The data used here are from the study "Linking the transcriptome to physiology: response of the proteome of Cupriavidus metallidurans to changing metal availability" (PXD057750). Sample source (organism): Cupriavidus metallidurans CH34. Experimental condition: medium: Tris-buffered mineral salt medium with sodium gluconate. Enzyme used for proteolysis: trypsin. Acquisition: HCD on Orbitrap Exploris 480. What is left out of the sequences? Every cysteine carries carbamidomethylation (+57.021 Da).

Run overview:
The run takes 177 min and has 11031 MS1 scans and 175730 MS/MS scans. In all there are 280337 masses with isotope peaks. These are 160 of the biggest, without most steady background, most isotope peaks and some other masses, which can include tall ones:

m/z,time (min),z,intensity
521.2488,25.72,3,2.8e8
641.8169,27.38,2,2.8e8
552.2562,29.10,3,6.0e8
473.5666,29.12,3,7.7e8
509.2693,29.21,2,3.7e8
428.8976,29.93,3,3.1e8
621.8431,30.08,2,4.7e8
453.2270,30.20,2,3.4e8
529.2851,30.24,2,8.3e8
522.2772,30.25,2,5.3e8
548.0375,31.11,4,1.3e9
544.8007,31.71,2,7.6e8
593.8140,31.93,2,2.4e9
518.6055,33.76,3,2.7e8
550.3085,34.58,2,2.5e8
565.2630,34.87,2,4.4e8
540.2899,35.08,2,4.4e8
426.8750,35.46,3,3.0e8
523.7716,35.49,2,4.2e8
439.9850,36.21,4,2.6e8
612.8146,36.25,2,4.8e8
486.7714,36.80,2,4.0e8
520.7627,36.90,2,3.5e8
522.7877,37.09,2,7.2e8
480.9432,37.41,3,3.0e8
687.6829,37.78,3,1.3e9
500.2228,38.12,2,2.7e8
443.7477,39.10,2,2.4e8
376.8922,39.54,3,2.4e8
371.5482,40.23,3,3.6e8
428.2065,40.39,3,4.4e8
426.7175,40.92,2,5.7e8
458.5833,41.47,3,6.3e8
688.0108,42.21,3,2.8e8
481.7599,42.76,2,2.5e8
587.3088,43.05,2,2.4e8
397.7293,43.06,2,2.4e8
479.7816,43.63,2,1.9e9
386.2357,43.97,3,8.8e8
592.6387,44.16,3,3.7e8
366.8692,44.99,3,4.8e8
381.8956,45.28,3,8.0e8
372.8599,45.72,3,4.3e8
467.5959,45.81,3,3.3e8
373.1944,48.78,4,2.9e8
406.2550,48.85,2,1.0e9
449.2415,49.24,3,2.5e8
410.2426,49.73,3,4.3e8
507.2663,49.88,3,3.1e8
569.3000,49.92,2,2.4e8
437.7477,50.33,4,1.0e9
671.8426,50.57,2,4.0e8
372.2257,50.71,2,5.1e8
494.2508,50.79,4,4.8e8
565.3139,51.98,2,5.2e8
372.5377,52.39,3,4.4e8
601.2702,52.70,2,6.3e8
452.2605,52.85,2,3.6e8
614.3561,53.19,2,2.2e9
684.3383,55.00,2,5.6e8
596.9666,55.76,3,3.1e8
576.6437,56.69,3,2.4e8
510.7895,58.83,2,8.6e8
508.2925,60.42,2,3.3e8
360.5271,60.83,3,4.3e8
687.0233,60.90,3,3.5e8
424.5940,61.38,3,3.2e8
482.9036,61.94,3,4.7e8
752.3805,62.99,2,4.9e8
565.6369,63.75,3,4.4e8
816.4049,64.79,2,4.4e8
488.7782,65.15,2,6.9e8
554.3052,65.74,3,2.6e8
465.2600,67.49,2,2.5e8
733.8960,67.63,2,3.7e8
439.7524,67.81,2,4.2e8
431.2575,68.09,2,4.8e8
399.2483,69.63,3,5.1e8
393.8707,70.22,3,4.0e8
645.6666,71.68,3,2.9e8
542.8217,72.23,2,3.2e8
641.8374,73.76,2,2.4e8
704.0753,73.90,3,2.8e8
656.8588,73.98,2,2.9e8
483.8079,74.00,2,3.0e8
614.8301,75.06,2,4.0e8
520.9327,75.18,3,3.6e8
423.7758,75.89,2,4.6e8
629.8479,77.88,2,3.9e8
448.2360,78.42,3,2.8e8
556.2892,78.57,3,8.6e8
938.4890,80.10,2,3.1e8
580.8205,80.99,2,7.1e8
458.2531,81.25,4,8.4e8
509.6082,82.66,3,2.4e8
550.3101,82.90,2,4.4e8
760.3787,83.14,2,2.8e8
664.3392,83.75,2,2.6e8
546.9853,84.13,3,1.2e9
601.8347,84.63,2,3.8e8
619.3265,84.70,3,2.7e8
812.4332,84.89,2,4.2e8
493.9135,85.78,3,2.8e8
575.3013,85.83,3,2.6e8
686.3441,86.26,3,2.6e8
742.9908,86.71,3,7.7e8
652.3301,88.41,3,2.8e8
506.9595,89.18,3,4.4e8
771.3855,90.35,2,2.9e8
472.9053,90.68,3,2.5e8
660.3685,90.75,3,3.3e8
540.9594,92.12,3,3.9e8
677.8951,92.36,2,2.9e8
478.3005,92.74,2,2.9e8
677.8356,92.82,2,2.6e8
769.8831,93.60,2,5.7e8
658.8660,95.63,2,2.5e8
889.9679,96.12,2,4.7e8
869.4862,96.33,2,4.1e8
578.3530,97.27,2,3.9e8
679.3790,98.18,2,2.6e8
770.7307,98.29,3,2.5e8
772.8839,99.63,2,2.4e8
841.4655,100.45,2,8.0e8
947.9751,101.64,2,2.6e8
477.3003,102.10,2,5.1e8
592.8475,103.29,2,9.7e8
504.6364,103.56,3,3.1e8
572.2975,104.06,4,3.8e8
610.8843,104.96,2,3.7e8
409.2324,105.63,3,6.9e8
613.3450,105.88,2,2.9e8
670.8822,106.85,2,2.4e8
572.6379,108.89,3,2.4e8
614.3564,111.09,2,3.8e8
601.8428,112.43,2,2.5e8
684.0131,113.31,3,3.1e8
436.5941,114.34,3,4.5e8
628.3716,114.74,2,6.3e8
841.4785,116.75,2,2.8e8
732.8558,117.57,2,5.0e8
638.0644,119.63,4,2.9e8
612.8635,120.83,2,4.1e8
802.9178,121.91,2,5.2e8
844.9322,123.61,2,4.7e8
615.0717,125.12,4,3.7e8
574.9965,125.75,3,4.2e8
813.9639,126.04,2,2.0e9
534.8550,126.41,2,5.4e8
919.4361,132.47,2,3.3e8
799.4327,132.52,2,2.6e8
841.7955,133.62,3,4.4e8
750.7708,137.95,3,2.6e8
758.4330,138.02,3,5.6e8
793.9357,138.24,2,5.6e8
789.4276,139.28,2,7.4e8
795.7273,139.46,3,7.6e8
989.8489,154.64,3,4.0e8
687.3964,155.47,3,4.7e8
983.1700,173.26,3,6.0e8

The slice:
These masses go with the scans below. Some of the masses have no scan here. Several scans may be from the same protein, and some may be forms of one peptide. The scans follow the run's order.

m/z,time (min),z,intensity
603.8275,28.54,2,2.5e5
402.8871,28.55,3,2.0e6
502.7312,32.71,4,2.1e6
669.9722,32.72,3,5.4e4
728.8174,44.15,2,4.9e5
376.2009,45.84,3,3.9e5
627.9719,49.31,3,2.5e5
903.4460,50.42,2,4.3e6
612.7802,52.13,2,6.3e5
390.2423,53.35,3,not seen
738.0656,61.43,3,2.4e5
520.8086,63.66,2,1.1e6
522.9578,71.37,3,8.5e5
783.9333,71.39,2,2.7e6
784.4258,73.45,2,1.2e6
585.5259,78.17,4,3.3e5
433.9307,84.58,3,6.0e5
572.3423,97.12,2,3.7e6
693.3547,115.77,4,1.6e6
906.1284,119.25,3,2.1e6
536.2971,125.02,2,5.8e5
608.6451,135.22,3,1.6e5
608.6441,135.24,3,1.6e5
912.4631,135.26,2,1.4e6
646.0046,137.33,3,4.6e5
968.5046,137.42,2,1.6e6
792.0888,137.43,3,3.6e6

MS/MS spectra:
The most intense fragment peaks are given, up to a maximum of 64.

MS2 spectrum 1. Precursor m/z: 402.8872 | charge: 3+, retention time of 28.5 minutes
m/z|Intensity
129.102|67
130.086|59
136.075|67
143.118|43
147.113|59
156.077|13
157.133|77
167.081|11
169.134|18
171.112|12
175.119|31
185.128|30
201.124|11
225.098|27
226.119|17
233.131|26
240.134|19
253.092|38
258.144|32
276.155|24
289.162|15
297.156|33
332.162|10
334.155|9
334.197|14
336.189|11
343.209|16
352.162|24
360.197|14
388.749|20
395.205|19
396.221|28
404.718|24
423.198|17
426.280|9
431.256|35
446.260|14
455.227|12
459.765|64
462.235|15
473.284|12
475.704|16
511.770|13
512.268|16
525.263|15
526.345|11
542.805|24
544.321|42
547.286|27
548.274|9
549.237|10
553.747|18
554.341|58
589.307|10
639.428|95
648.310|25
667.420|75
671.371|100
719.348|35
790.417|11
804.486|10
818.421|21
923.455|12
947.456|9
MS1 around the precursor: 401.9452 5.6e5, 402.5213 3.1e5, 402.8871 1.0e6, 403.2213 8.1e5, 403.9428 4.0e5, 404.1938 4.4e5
Rank 1: LAVDHPQAVEK
Assignment confidence: near certain
Competing matches: none close
From: Haloacetate dehalogenase H-1 (dehH1, Q1LRY8)
Marked peaks: 671.371 [y6] | 157.133 [a2] | 129.102 [y1-H2O] | 130.086 [y1-NH3] | 147.113 [y1] | 297.156 [internal PQA] | 258.144 [y2-H2O] | 185.128 [b2] | 396.221 [internal PQAV] | 547.286 [y10^2] | 404.718 [y7^2] | 352.162 [internal VDH] | 276.155 [y2] | 423.198 [internal AVDH] | 512.268 [y9^2+i] | 462.235 [y8^2] | 525.263 [internal PQAVE] | 446.260 [y4] | 511.770 [y9^2] | 923.455 [y8] | 336.189 [y6^2] | 790.417 [y7-H2O]
Looks chimeric with: M(+15.99)IAIGQR, charge 2, m/z 402.72; its peaks: 175.119 [y1] | 332.162 [b3] | 360.197 [y3] | 473.284 [y4] | 544.321 [y5]

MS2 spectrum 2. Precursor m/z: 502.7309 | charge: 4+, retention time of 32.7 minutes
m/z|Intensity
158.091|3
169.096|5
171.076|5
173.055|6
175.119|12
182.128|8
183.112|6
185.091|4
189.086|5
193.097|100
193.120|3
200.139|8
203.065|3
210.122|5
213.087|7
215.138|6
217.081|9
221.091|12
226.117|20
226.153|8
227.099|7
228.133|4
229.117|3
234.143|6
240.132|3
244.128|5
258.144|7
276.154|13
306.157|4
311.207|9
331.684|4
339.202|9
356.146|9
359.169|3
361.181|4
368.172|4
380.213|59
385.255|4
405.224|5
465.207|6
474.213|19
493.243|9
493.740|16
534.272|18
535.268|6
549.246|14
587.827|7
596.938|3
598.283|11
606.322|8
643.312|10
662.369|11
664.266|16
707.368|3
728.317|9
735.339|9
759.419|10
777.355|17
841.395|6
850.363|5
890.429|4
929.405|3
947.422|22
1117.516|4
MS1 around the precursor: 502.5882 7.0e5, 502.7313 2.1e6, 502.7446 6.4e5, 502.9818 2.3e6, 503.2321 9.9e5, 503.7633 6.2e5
Rank 1: GYGDSDKPAGLPDHSNYSK
Assignment confidence: near certain
Competing matches: none close
From: Haloacetate dehalogenase H-1 (dehH1, Q1LRY8)
Marked peaks: 193.097 [a2] | 947.422 [y8] | 226.117 [internal PAG] | 474.213 [y8^2] | 221.091 [b2] | 598.283 [y5] | 643.312 [y12^2] | 339.202 [internal PAGL] | 735.339 [y6] | 493.243 [y4-H2O] | 234.143 [y2] | 465.207 [y8-H2O^2] | 850.363 [y7] | 368.172 [y6^2] | 1117.516 [y10] | 707.368 [y13^2] | 929.405 [y8-H2O] | 359.169 [y6-H2O^2]
Looks chimeric with: QVIDGMADR, charge 2, m/z 502.74; its peaks: 175.119 [y1] | 228.133 [b2] | 361.181 [y3] | 549.246 [y5] | 664.266 [y6] | 777.355 [y7]

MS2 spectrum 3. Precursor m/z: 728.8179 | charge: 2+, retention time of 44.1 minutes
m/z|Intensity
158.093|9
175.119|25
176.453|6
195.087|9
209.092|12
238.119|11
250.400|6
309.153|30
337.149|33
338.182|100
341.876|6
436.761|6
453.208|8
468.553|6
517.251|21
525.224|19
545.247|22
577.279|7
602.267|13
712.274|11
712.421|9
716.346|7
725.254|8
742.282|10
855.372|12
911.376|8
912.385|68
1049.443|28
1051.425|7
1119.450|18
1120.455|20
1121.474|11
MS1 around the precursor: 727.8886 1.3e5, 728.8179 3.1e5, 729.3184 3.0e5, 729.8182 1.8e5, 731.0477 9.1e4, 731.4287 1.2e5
Rank 1: (-17.03)-QPGAAHGLCEDYR
Assignment confidence: near certain
Competing matches: none close
From: Haloacetate dehalogenase H-1 (dehH1, Q1LRY8)
Marked peaks: 338.182 [y2] | 912.385 [y7] | 337.149 [b4] | 309.153 [a4] | 1049.443 [y8] | 175.119 [y1] | 545.247 [b6] | 517.251 [a6] | 1120.455 [b11+i] | 525.224 [y8^2] | 1119.450 [b11] | 602.267 [b7] | 855.372 [y6] | 209.092 [b2] | 238.119 [a3] | 742.282 [y5] | 158.093 [y1-NH3] | 195.087 [internal HG] | 725.254 [y5-NH3] | 453.208 [y3]

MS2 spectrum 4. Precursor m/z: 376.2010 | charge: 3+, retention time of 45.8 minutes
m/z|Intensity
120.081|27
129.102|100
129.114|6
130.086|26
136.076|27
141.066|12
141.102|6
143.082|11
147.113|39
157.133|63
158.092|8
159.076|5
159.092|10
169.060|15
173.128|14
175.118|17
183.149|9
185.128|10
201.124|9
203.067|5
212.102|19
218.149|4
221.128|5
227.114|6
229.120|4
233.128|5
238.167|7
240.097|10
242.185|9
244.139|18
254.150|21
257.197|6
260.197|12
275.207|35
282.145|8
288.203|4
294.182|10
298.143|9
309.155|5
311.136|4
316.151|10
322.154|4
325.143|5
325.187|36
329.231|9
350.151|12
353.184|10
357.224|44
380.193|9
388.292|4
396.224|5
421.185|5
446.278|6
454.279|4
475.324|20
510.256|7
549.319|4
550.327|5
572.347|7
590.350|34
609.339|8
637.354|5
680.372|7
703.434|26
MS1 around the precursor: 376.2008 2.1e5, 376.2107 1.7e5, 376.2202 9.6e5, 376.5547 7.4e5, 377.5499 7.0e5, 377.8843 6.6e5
Rank 1: SRLPYDTFK
Assignment confidence: very likely
Competing matches: none close
From: Extra-cytoplasmic solute receptor protein (bug, Q1LD76)
Marked peaks: 129.102 [y1-H2O] | 357.224 [b3] | 147.113 [y1] | 120.081 [Imm-F] | 136.076 [Imm-Y] | 130.086 [y1-NH3] | 244.139 [b2] | 294.182 [y2] | 329.231 [a3] | 510.256 [y4] | 227.114 [b2-NH3] | 129.114 [Imm-R] | 454.279 [b4]

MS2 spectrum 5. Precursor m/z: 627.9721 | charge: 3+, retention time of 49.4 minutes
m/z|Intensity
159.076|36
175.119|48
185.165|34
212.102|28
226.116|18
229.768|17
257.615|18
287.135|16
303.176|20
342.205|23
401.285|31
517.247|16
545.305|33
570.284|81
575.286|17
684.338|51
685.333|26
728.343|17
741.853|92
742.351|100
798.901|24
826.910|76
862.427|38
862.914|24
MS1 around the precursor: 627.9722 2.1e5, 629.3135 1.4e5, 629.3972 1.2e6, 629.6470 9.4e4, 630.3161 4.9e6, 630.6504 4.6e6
Rank 1: ASAGIDLDHDRADIEAGR
Assignment confidence: near certain
Competing matches: none close
From: Haloacetate dehalogenase H-1 (dehH1, Q1LRY8)
Marked peaks: 742.351 [y13^2+i] | 741.853 [y13^2] | 570.284 [y10^2] | 826.910 [y15^2] | 684.338 [y12^2] | 175.119 [y1] | 862.427 [y16^2] | 159.076 [b2] | 545.305 [y5] | 212.102 [b3-H2O] | 342.205 [internal IDL] | 303.176 [y3] | 575.286 [y16^3] | 287.135 [b4]

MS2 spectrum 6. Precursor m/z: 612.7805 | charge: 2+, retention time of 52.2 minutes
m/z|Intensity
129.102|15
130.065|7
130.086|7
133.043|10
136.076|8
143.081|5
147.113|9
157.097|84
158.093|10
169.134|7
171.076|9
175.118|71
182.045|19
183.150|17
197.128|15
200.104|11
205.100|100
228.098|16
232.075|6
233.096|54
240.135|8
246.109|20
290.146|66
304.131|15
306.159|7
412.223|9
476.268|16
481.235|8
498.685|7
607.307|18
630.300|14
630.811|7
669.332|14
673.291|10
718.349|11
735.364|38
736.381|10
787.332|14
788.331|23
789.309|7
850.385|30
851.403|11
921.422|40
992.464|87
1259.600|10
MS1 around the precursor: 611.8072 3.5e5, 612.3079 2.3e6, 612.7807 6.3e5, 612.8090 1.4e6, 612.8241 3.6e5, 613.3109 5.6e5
Rank 1: TMAADQMAVMR
Assignment confidence: near certain
Competing matches: none close
From: Haloacetate dehalogenase H-1 (dehH1, Q1LRY8)
Marked peaks: 205.100 [a2] | 992.464 [y9] | 175.118 [y1] | 233.096 [b2] | 921.422 [y8] | 735.364 [y6] | 850.385 [y7] | 607.307 [y5] | 476.268 [y4] | 304.131 [b3] | 718.349 [y6-NH3] | 158.093 [y1-NH3] | 306.159 [y2] | 143.081 [internal AA]

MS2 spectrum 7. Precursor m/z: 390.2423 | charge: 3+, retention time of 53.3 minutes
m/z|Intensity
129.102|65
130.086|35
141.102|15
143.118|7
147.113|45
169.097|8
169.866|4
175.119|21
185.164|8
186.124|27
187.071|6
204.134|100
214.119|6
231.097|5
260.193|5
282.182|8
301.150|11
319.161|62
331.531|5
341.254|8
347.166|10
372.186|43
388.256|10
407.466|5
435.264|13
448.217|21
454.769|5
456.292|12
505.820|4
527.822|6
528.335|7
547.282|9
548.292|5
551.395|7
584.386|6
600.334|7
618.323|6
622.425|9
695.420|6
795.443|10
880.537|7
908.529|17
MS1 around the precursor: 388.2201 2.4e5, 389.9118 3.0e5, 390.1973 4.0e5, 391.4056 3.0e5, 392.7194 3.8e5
Rank 1: KLVPLAVTGDR
Assignment confidence: likely
Competing matches: none close
From: Extra-cytoplasmic solute receptor protein (bug, Q1LD59), if the peptide is right
Marked peaks: 175.119 [y1] | 448.217 [y4] | 301.150 [y6-NH3^2] | 347.166 [y3] | 622.425 [b6] | 547.282 [y5] | 341.254 [b3] | 551.395 [b5] | 618.323 [y6]

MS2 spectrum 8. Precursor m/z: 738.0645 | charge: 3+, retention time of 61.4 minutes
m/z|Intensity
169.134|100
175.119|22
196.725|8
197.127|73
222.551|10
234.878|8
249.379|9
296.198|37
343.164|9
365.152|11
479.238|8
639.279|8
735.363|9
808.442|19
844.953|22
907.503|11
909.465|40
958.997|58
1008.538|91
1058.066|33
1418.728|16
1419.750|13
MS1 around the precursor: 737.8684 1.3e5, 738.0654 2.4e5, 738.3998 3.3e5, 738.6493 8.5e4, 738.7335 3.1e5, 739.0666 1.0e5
Rank 1: PVVVENRPGAASQVATQYVAR
Assignment confidence: likely
Competing matches: PVVVENRPGGNSFIAAQTVTR [long shot]
Different peptides fit this precursor.
From: Extra-cytoplasmic solute receptor protein (bug, Q1LD76), if the peptide is right
Marked peaks for the first candidate: 169.134 [a2] | 1008.538 [y19^2] | 197.127 [b2] | 958.997 [y18^2] | 909.465 [y17^2] | 296.198 [b3] | 1058.066 [y20^2] | 844.953 [y16^2] | 175.119 [y1] | 808.442 [y7] | 1418.728 [y14] | 907.503 [y8] | 343.164 [internal VEN]

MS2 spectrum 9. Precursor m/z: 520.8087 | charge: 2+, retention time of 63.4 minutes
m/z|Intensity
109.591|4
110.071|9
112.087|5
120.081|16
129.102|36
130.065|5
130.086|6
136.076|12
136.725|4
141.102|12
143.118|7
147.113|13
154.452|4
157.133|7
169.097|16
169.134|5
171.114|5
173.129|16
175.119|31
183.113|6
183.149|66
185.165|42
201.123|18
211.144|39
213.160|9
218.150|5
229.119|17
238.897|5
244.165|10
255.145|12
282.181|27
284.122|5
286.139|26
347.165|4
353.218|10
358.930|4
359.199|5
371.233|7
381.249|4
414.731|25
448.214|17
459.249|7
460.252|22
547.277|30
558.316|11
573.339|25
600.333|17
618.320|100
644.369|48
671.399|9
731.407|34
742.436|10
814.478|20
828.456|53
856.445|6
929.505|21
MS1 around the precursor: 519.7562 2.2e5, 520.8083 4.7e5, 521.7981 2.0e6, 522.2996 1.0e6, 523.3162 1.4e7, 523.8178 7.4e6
Rank 1: LVPLAVTGDR
Assignment confidence: near certain
Competing matches: none close
From: Extra-cytoplasmic solute receptor protein (bug, Q1LD59)
Marked peaks: 618.320 [y6] | 828.456 [y8] | 185.165 [a2] | 731.407 [y7] | 175.119 [y1] | 547.277 [y5] | 282.181 [internal PLA] | 414.731 [y8^2] | 448.214 [y4] | 213.160 [b2] | 112.087 [Imm-R-NH3] | 347.165 [y3] | 381.249 [internal VPLA]
Looks chimeric with: LDGLAITSPR, charge 2, m/z 521.80; its peaks: 229.119 [b2] | 286.139 [b3] | 460.252 [y4] | 573.339 [y5] | 644.369 [y6] | 814.478 [y8] | 929.505 [y9]

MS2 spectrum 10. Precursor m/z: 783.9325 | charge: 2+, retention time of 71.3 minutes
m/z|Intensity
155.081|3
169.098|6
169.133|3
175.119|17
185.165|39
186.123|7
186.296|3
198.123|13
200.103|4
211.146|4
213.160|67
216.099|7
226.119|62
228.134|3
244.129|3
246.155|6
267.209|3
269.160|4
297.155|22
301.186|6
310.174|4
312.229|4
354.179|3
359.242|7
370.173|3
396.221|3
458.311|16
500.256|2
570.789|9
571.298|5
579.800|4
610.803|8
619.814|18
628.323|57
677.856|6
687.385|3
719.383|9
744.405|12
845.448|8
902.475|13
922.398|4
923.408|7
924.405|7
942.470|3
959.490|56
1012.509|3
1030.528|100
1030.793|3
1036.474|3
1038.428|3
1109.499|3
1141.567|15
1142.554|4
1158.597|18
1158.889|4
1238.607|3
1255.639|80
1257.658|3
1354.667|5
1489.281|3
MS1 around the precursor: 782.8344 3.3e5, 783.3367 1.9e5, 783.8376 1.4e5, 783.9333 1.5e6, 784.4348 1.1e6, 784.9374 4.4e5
Rank 1: LVVPQAGGTGNDVLAR
Assignment confidence: near certain
Competing matches: none close
From: Extra-cytoplasmic solute receptor protein (bug, Q1LD59)
Marked peaks: 1030.528 [y11] | 1255.639 [y13] | 213.160 [b2] | 226.119 [internal PQ] | 628.323 [y13^2] | 959.490 [y10] | 185.165 [a2] | 297.155 [internal PQA] | 1158.597 [y12] | 619.814 [y13-NH3^2] | 175.119 [y1] | 458.311 [y4] | 1141.567 [y12-NH3] | 902.475 [y9] | 198.123 [internal PQ-CO] | 744.405 [y7] | 570.789 [y12-H2O^2] | 845.448 [y8] | 359.242 [y3] | 216.099 [internal GGT] | 246.155 [y2] | 677.856 [y14^2] | 200.103 [internal QA] | 312.229 [b3] | 579.800 [y12^2] | 1238.607 [y13-NH3] | 942.470 [y10-NH3] | 687.385 [y6] | 1012.509 [y11-H2O] | 396.221 [internal VPQA] | 354.179 [internal PQAG]

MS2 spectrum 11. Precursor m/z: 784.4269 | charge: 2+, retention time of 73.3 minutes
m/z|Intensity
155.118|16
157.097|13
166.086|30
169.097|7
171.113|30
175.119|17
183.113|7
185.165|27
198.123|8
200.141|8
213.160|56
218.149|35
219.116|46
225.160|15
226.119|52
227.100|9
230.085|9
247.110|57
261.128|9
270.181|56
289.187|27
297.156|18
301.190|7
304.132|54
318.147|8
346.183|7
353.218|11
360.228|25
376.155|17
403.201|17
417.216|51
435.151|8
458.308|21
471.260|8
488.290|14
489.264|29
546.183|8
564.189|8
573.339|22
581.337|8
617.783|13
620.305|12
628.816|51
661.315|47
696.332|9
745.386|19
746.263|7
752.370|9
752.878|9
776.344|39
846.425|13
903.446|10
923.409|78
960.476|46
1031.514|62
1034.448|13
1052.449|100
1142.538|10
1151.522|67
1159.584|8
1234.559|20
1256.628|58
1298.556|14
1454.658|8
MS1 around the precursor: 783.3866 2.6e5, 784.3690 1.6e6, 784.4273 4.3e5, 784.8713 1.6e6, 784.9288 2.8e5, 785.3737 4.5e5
Against scan 10, this peptide measures about 0.99 Da heavier. Shared peaks include scan 10's b2, y1 and y4. Shifted by that mass: scan 10's y7 to 745.386, y8 to 846.425, y9 to 903.446, y10 to 960.476, y11 to 1031.514.
Rank 1: LVVPQAGGTGN(+0.98)DVLAR
Assignment confidence: near certain
Competing matches: none close
From: Extra-cytoplasmic solute receptor protein (bug, Q1LD59)
Marked peaks: 1031.514 [y11] | 1256.628 [y13] | 213.160 [b2] | 628.816 [y13^2] | 960.476 [y10] | 185.165 [a2] | 573.339 [y5] | 458.308 [y4] | 745.386 [y7] | 297.156 [internal PQA] | 175.119 [y1] | 846.425 [y8] | 620.305 [y13-NH3^2] | 903.446 [y9] | 1142.538 [y12-NH3] | 1159.584 [y12]

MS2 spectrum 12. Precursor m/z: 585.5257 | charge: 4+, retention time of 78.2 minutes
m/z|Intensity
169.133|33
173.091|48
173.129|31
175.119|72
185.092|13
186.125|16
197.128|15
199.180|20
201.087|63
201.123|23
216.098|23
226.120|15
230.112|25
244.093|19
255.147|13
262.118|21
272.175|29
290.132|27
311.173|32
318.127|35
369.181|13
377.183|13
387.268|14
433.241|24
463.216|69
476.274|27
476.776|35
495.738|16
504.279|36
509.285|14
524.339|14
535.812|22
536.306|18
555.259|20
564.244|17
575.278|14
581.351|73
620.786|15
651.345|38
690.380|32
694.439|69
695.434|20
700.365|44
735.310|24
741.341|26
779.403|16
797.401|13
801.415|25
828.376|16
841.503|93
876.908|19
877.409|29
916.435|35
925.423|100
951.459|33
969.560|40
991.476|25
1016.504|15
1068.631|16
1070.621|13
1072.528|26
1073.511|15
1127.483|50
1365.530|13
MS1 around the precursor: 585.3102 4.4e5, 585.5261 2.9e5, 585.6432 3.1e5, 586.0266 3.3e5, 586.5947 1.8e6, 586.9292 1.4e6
Rank 1: unknown

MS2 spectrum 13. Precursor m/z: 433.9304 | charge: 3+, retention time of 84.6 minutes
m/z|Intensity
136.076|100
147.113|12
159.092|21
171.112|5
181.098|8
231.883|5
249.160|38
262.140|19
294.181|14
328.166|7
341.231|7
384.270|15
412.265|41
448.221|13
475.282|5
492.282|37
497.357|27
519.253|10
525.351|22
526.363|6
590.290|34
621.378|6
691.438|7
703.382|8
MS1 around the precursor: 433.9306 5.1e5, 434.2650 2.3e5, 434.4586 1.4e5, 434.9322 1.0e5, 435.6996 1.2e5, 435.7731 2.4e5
Rank 1: RLAALPSVPTFK
Assignment confidence: very likely
Competing matches: none close
From: Extra-cytoplasmic solute receptor protein (bug, Q1LD59)
Marked peaks: 412.265 [b4] | 492.282 [y4] | 497.357 [a5] | 525.351 [b5] | 384.270 [a4] | 294.181 [y2] | 147.113 [y1] | 341.231 [b3]

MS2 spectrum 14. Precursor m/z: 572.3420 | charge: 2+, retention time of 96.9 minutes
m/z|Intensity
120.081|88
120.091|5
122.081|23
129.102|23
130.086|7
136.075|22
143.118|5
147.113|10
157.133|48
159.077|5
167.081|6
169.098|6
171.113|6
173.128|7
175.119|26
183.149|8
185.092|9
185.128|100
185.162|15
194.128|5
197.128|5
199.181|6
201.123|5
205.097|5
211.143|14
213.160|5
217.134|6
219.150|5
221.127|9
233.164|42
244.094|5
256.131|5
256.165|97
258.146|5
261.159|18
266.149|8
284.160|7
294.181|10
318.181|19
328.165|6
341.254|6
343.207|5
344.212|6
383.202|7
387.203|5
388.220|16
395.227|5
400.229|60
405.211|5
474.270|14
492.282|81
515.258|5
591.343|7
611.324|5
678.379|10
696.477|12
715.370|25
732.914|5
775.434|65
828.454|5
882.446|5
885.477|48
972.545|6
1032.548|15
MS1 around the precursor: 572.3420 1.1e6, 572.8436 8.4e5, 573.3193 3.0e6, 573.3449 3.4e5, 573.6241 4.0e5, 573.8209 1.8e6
Relative to scan 13, the neutral mass is about 156.10 Da lighter. The peaks in common include scan 13's y1, y2 and y4. Shifted by that mass: scan 13's b3 to 185.128 (b2 here), b4 to 256.165 (b3 here).
Rank 1: LAALPSVPTFK
Assignment confidence: near certain
Competing matches: none close
From: Extra-cytoplasmic solute receptor protein (bug, Q1LD59)
Marked peaks: 185.128 [b2] | 256.165 [b3] | 120.081 [Imm-F] | 492.282 [y4] | 775.434 [y7] | 157.133 [a2] | 129.102 [y1-H2O] | 388.220 [y7^2] | 474.270 [y4-H2O] | 211.143 [internal LP] | 294.181 [y2] | 678.379 [y6] | 147.113 [y1] | 185.092 [internal PS] | 266.149 [internal PSV-H2O] | 183.149 [internal LP-CO] | 130.086 [y1-NH3] | 284.160 [internal PSV] | 167.081 [internal PS-H2O] | 395.227 [y3] | 197.128 [internal VP]
Looks chimeric with: IFGLSIDPQR, charge 2, m/z 573.32; its peaks: 175.119 [y1] | 261.159 [b2] | 318.181 [b3] | 400.229 [y3] | 515.258 [y4] | 715.370 [y6] | 828.454 [y7] | 885.477 [y8] | 1032.548 [y9]

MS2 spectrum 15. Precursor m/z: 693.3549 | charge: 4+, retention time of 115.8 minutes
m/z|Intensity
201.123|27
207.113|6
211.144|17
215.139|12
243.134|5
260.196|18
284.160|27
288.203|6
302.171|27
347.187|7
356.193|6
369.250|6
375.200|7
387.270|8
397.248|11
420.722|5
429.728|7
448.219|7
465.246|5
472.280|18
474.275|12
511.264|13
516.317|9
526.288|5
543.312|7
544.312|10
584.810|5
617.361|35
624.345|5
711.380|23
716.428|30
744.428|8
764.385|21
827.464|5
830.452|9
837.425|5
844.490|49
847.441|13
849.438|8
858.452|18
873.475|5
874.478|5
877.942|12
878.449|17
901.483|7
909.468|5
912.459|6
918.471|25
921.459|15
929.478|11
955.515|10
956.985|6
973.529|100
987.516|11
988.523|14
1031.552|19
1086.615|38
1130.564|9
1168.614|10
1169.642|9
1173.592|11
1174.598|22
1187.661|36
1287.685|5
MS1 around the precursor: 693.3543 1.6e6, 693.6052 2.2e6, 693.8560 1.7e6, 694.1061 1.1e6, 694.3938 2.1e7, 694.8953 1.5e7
Rank 1: ARPGEISFASGGIGNSTHLAMELVAER
Assignment confidence: near certain
Competing matches: none close
From: Extra-cytoplasmic solute receptor protein (bug, Q1LD59)
Marked peaks: 918.471 [y8] | 711.380 [b7] | 764.385 [y14^2] | 1031.552 [y9] | 858.452 [b8] | 878.449 [y17^2+i] | 921.459 [y18^2] | 847.441 [y7] | 511.264 [b5] | 877.942 [y17^2] | 474.275 [y4] | 929.478 [b9] | 1168.614 [y10] | 1130.564 [b12] | 830.452 [a8] | 849.438 [y16^2] | 347.187 [b7-H2O^2] | 429.728 [b8^2] | 375.200 [y3] | 356.193 [b7^2] | 956.985 [y19^2] | 912.459 [b9-NH3] | 420.722 [b8-H2O^2] | 624.345 [b6] | 465.246 [b9^2] | 584.810 [y10^2]

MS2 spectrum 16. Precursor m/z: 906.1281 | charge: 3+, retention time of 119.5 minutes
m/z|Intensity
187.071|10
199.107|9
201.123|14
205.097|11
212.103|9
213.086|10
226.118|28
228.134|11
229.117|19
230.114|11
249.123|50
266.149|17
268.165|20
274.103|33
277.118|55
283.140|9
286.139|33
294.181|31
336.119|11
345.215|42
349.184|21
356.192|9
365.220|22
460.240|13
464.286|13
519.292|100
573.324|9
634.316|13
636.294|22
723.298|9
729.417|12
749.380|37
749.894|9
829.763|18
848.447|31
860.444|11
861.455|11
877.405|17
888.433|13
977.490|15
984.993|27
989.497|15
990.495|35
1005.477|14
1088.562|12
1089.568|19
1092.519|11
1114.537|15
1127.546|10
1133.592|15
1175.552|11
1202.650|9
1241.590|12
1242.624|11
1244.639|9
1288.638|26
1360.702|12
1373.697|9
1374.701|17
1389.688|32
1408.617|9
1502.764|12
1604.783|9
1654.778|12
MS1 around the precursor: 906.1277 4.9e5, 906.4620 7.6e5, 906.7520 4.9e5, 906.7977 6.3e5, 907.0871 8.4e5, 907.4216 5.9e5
Rank 1: AGTPPAVVQQINADINHIQDDPQFK
Assignment confidence: very likely
Competing matches: none close
From: Extra-cytoplasmic solute receptor protein (bug, Q1LD59)
Marked peaks: 519.292 [y4] | 990.495 [y8] | 294.181 [y2] | 365.220 [internal PPAV] | 268.165 [internal PAV] | 829.763 [y22^3] | 266.149 [internal PPA] | 877.405 [y7] | 634.316 [y5] | 464.286 [internal PPAVV] | 1241.590 [y10] | 1654.778 [y14] | 230.114 [b3] | 1127.546 [y9] | 212.103 [b3-H2O] | 356.192 [internal VQQ]

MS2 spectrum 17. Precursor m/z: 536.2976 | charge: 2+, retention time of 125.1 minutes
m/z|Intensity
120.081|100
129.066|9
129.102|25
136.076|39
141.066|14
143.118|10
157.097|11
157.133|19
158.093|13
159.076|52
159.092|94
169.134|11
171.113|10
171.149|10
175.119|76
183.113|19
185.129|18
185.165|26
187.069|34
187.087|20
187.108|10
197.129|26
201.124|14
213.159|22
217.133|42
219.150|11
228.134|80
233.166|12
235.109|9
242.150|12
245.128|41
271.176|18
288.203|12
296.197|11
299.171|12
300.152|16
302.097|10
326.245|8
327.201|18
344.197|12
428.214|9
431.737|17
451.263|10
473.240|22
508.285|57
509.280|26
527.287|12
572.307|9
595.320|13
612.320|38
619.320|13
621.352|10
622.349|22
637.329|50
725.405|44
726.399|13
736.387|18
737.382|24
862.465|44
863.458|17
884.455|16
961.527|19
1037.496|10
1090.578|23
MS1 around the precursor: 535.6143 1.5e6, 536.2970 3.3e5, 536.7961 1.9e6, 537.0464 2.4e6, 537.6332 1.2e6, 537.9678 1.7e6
Rank 1: no confident match
Seems to contain ions of: DALAGVAIPFVEVHLSNVHR, charge 4, m/z 536.80; its peaks: 175.119 [y1] | 428.214 [b5] | 612.320 [y5] | 725.405 [y6] | 862.465 [y7] | 961.527 [y8] | 1090.578 [y9]

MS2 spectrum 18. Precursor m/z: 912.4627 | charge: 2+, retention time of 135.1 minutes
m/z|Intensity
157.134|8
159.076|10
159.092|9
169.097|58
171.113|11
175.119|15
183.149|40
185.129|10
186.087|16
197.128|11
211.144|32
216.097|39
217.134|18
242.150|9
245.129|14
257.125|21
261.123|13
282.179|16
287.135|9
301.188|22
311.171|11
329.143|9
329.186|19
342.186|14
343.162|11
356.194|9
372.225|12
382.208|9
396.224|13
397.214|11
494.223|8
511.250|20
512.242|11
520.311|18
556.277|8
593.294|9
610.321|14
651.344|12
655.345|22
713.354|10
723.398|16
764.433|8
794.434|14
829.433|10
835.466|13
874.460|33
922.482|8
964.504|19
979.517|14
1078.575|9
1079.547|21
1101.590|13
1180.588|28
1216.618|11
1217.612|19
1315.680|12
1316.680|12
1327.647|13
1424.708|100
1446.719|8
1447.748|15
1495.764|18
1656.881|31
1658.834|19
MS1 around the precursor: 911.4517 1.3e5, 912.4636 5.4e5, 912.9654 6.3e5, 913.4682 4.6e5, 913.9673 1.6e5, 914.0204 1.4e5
Rank 1: SAGLAPFTDEALAEYLR
Assignment confidence: near certain
Competing matches: none close
From: Haloacetate dehalogenase H-1 (dehH1, Q1LRY8)
Marked peaks: 1424.708 [y12] | 216.097 [b3] | 1180.588 [y10] | 301.188 [a4] | 1079.547 [y9] | 329.186 [b4] | 964.504 [y8] | 1495.764 [y13] | 282.179 [internal LAP] | 175.119 [y1] | 1327.647 [y11] | 835.466 [y7] | 651.344 [y5] | 311.171 [b4-H2O] | 159.076 [b2] | 382.208 [b5-H2O] | 242.150 [internal AGL] | 764.433 [y6]

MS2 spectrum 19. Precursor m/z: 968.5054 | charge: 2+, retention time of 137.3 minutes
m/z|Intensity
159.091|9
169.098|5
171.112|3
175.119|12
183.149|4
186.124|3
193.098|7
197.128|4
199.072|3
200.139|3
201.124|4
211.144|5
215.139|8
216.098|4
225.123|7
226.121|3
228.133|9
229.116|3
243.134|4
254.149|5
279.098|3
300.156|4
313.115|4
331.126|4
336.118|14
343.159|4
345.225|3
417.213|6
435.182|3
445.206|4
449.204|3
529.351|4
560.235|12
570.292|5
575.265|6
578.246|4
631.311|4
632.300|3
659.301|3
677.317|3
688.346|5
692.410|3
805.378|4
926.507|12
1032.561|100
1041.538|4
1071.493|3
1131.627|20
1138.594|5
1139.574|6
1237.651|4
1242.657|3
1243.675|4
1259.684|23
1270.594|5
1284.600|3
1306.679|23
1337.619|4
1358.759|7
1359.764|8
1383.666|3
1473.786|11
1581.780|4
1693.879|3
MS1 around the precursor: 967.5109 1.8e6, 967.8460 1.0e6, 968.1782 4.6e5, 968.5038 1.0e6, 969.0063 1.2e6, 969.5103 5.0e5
Rank 1: ELGYDVQVPGWYAIVAR
Assignment confidence: near certain
Competing matches: none close
From: Extra-cytoplasmic solute receptor protein (bug, Q1LD59)
Marked peaks: 1032.561 [y9] | 1259.684 [y11] | 1131.627 [y10] | 336.118 [internal GYD] | 560.235 [b5-H2O] | 175.119 [y1] | 1473.786 [y13] | 159.091 [Imm-W] | 228.133 [internal VQ] | 215.139 [a2] | 1359.764 [y12+i] | 225.123 [b2-H2O] | 1358.759 [y12] | 575.265 [internal PGWYA] | 254.149 [internal VPG] | 688.346 [internal PGWYAI] | 243.134 [b2] | 300.156 [b3] | 197.128 [internal VP] | 529.351 [y5] | 805.378 [b7] | 343.159 [internal DVQ] | 445.206 [b4-H2O] | 578.246 [b5] | 345.225 [y3] | 677.317 [b6] | 659.301 [b6-H2O] | 1693.879 [y15] | 449.204 [internal LGYD] | 171.112 [internal LG] | 1242.657 [y11-NH3] | 200.139 [internal VQ-CO] | 692.410 [y6] | 279.098 [internal YD]
Looks chimeric with: ALIDWHAAEGTDGIVIVGTTGESPTVNVDEHCELIR, charge 4, m/z 969.48; its peaks: 1071.493 [y8] | 1284.600 [y10] | 1337.619 [b13] | 1383.666 [y11] | 1581.780 [y13]

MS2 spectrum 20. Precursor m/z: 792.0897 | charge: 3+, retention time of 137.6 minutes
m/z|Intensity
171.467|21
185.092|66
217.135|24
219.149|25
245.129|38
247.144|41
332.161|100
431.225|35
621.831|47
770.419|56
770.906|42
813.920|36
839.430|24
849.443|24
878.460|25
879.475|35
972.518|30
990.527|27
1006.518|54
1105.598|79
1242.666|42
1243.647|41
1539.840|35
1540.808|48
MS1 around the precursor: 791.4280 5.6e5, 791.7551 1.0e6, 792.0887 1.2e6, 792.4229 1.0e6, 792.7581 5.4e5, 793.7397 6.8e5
Rank 1: SPFVFVASPSLHVQTLQDFVR
Assignment confidence: near certain
Competing matches: none close
From: Extra-cytoplasmic solute receptor protein (bug, Q1LD59)
Marked peaks: 332.161 [b3] | 1105.598 [y9] | 185.092 [b2] | 770.419 [y13^2] | 1006.518 [y8] | 621.831 [y10^2] | 1242.666 [y10] | 247.144 [internal FV] | 245.129 [internal PF] | 813.920 [y14^2] | 1539.840 [y13] | 431.225 [b4] | 972.518 [y17^2] | 878.460 [y7] | 219.149 [internal FV-CO] | 217.135 [internal PF-CO] | 849.443 [y15^2]

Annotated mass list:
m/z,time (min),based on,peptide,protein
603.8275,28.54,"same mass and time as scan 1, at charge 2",LAVDHPQAVEK,dehH1
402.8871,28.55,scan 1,LAVDHPQAVEK,dehH1
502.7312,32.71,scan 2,GYGDSDKPAGLPDHSNYSK,dehH1
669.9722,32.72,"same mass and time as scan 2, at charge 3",GYGDSDKPAGLPDHSNYSK,dehH1
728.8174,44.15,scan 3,(-17.03)-QPGAAHGLCEDYR,dehH1
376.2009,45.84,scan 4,SRLPYDTFK,bug
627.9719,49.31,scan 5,ASAGIDLDHDRADIEAGR,dehH1
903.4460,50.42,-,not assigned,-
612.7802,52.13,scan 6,TMAADQMAVMR,dehH1
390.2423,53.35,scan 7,KLVPLAVTGDR (uncertain),"bug, if the peptide is right"
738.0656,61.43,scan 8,PVVVENRPGAASQVATQYVAR (uncertain),"bug, if the peptide is right"
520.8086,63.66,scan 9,LVPLAVTGDR,bug
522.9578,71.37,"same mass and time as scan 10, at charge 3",LVVPQAGGTGNDVLAR,bug
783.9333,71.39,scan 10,LVVPQAGGTGNDVLAR,bug
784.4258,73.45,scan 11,LVVPQAGGTGN(+0.98)DVLAR,bug
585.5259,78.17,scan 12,not assigned,-
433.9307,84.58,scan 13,RLAALPSVPTFK,bug
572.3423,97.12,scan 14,LAALPSVPTFK,bug
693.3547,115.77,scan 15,ARPGEISFASGGIGNSTHLAMELVAER,bug
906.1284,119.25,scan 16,AGTPPAVVQQINADINHIQDDPQFK,bug
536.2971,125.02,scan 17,not assigned,-
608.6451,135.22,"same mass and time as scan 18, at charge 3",SAGLAPFTDEALAEYLR,dehH1
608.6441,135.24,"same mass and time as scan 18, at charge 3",SAGLAPFTDEALAEYLR,dehH1
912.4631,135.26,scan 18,SAGLAPFTDEALAEYLR,dehH1
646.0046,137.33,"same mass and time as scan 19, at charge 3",ELGYDVQVPGWYAIVAR,bug
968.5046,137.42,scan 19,ELGYDVQVPGWYAIVAR,bug
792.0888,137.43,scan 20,SPFVFVASPSLHVQTLQDFVR,bug

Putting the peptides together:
- Scans 1, 2, 3, 5, 6 and 18: 6 peptides of Haloacetate dehalogenase H-1 (dehH1, Q1LRY8). These scans cover residues 61-79, 81-91, 113-123, 180-196 and 200-230 of its 292 residues.
- Scans 9, 10, 11, 13, 14, 15, 16, 19 and 20: 8 peptides of Extra-cytoplasmic solute receptor protein (bug, Q1LD59). These scans cover residues 35-50, 126-146, 150-176 and 219-282 of its 322 residues. Scan 7 may belong here too.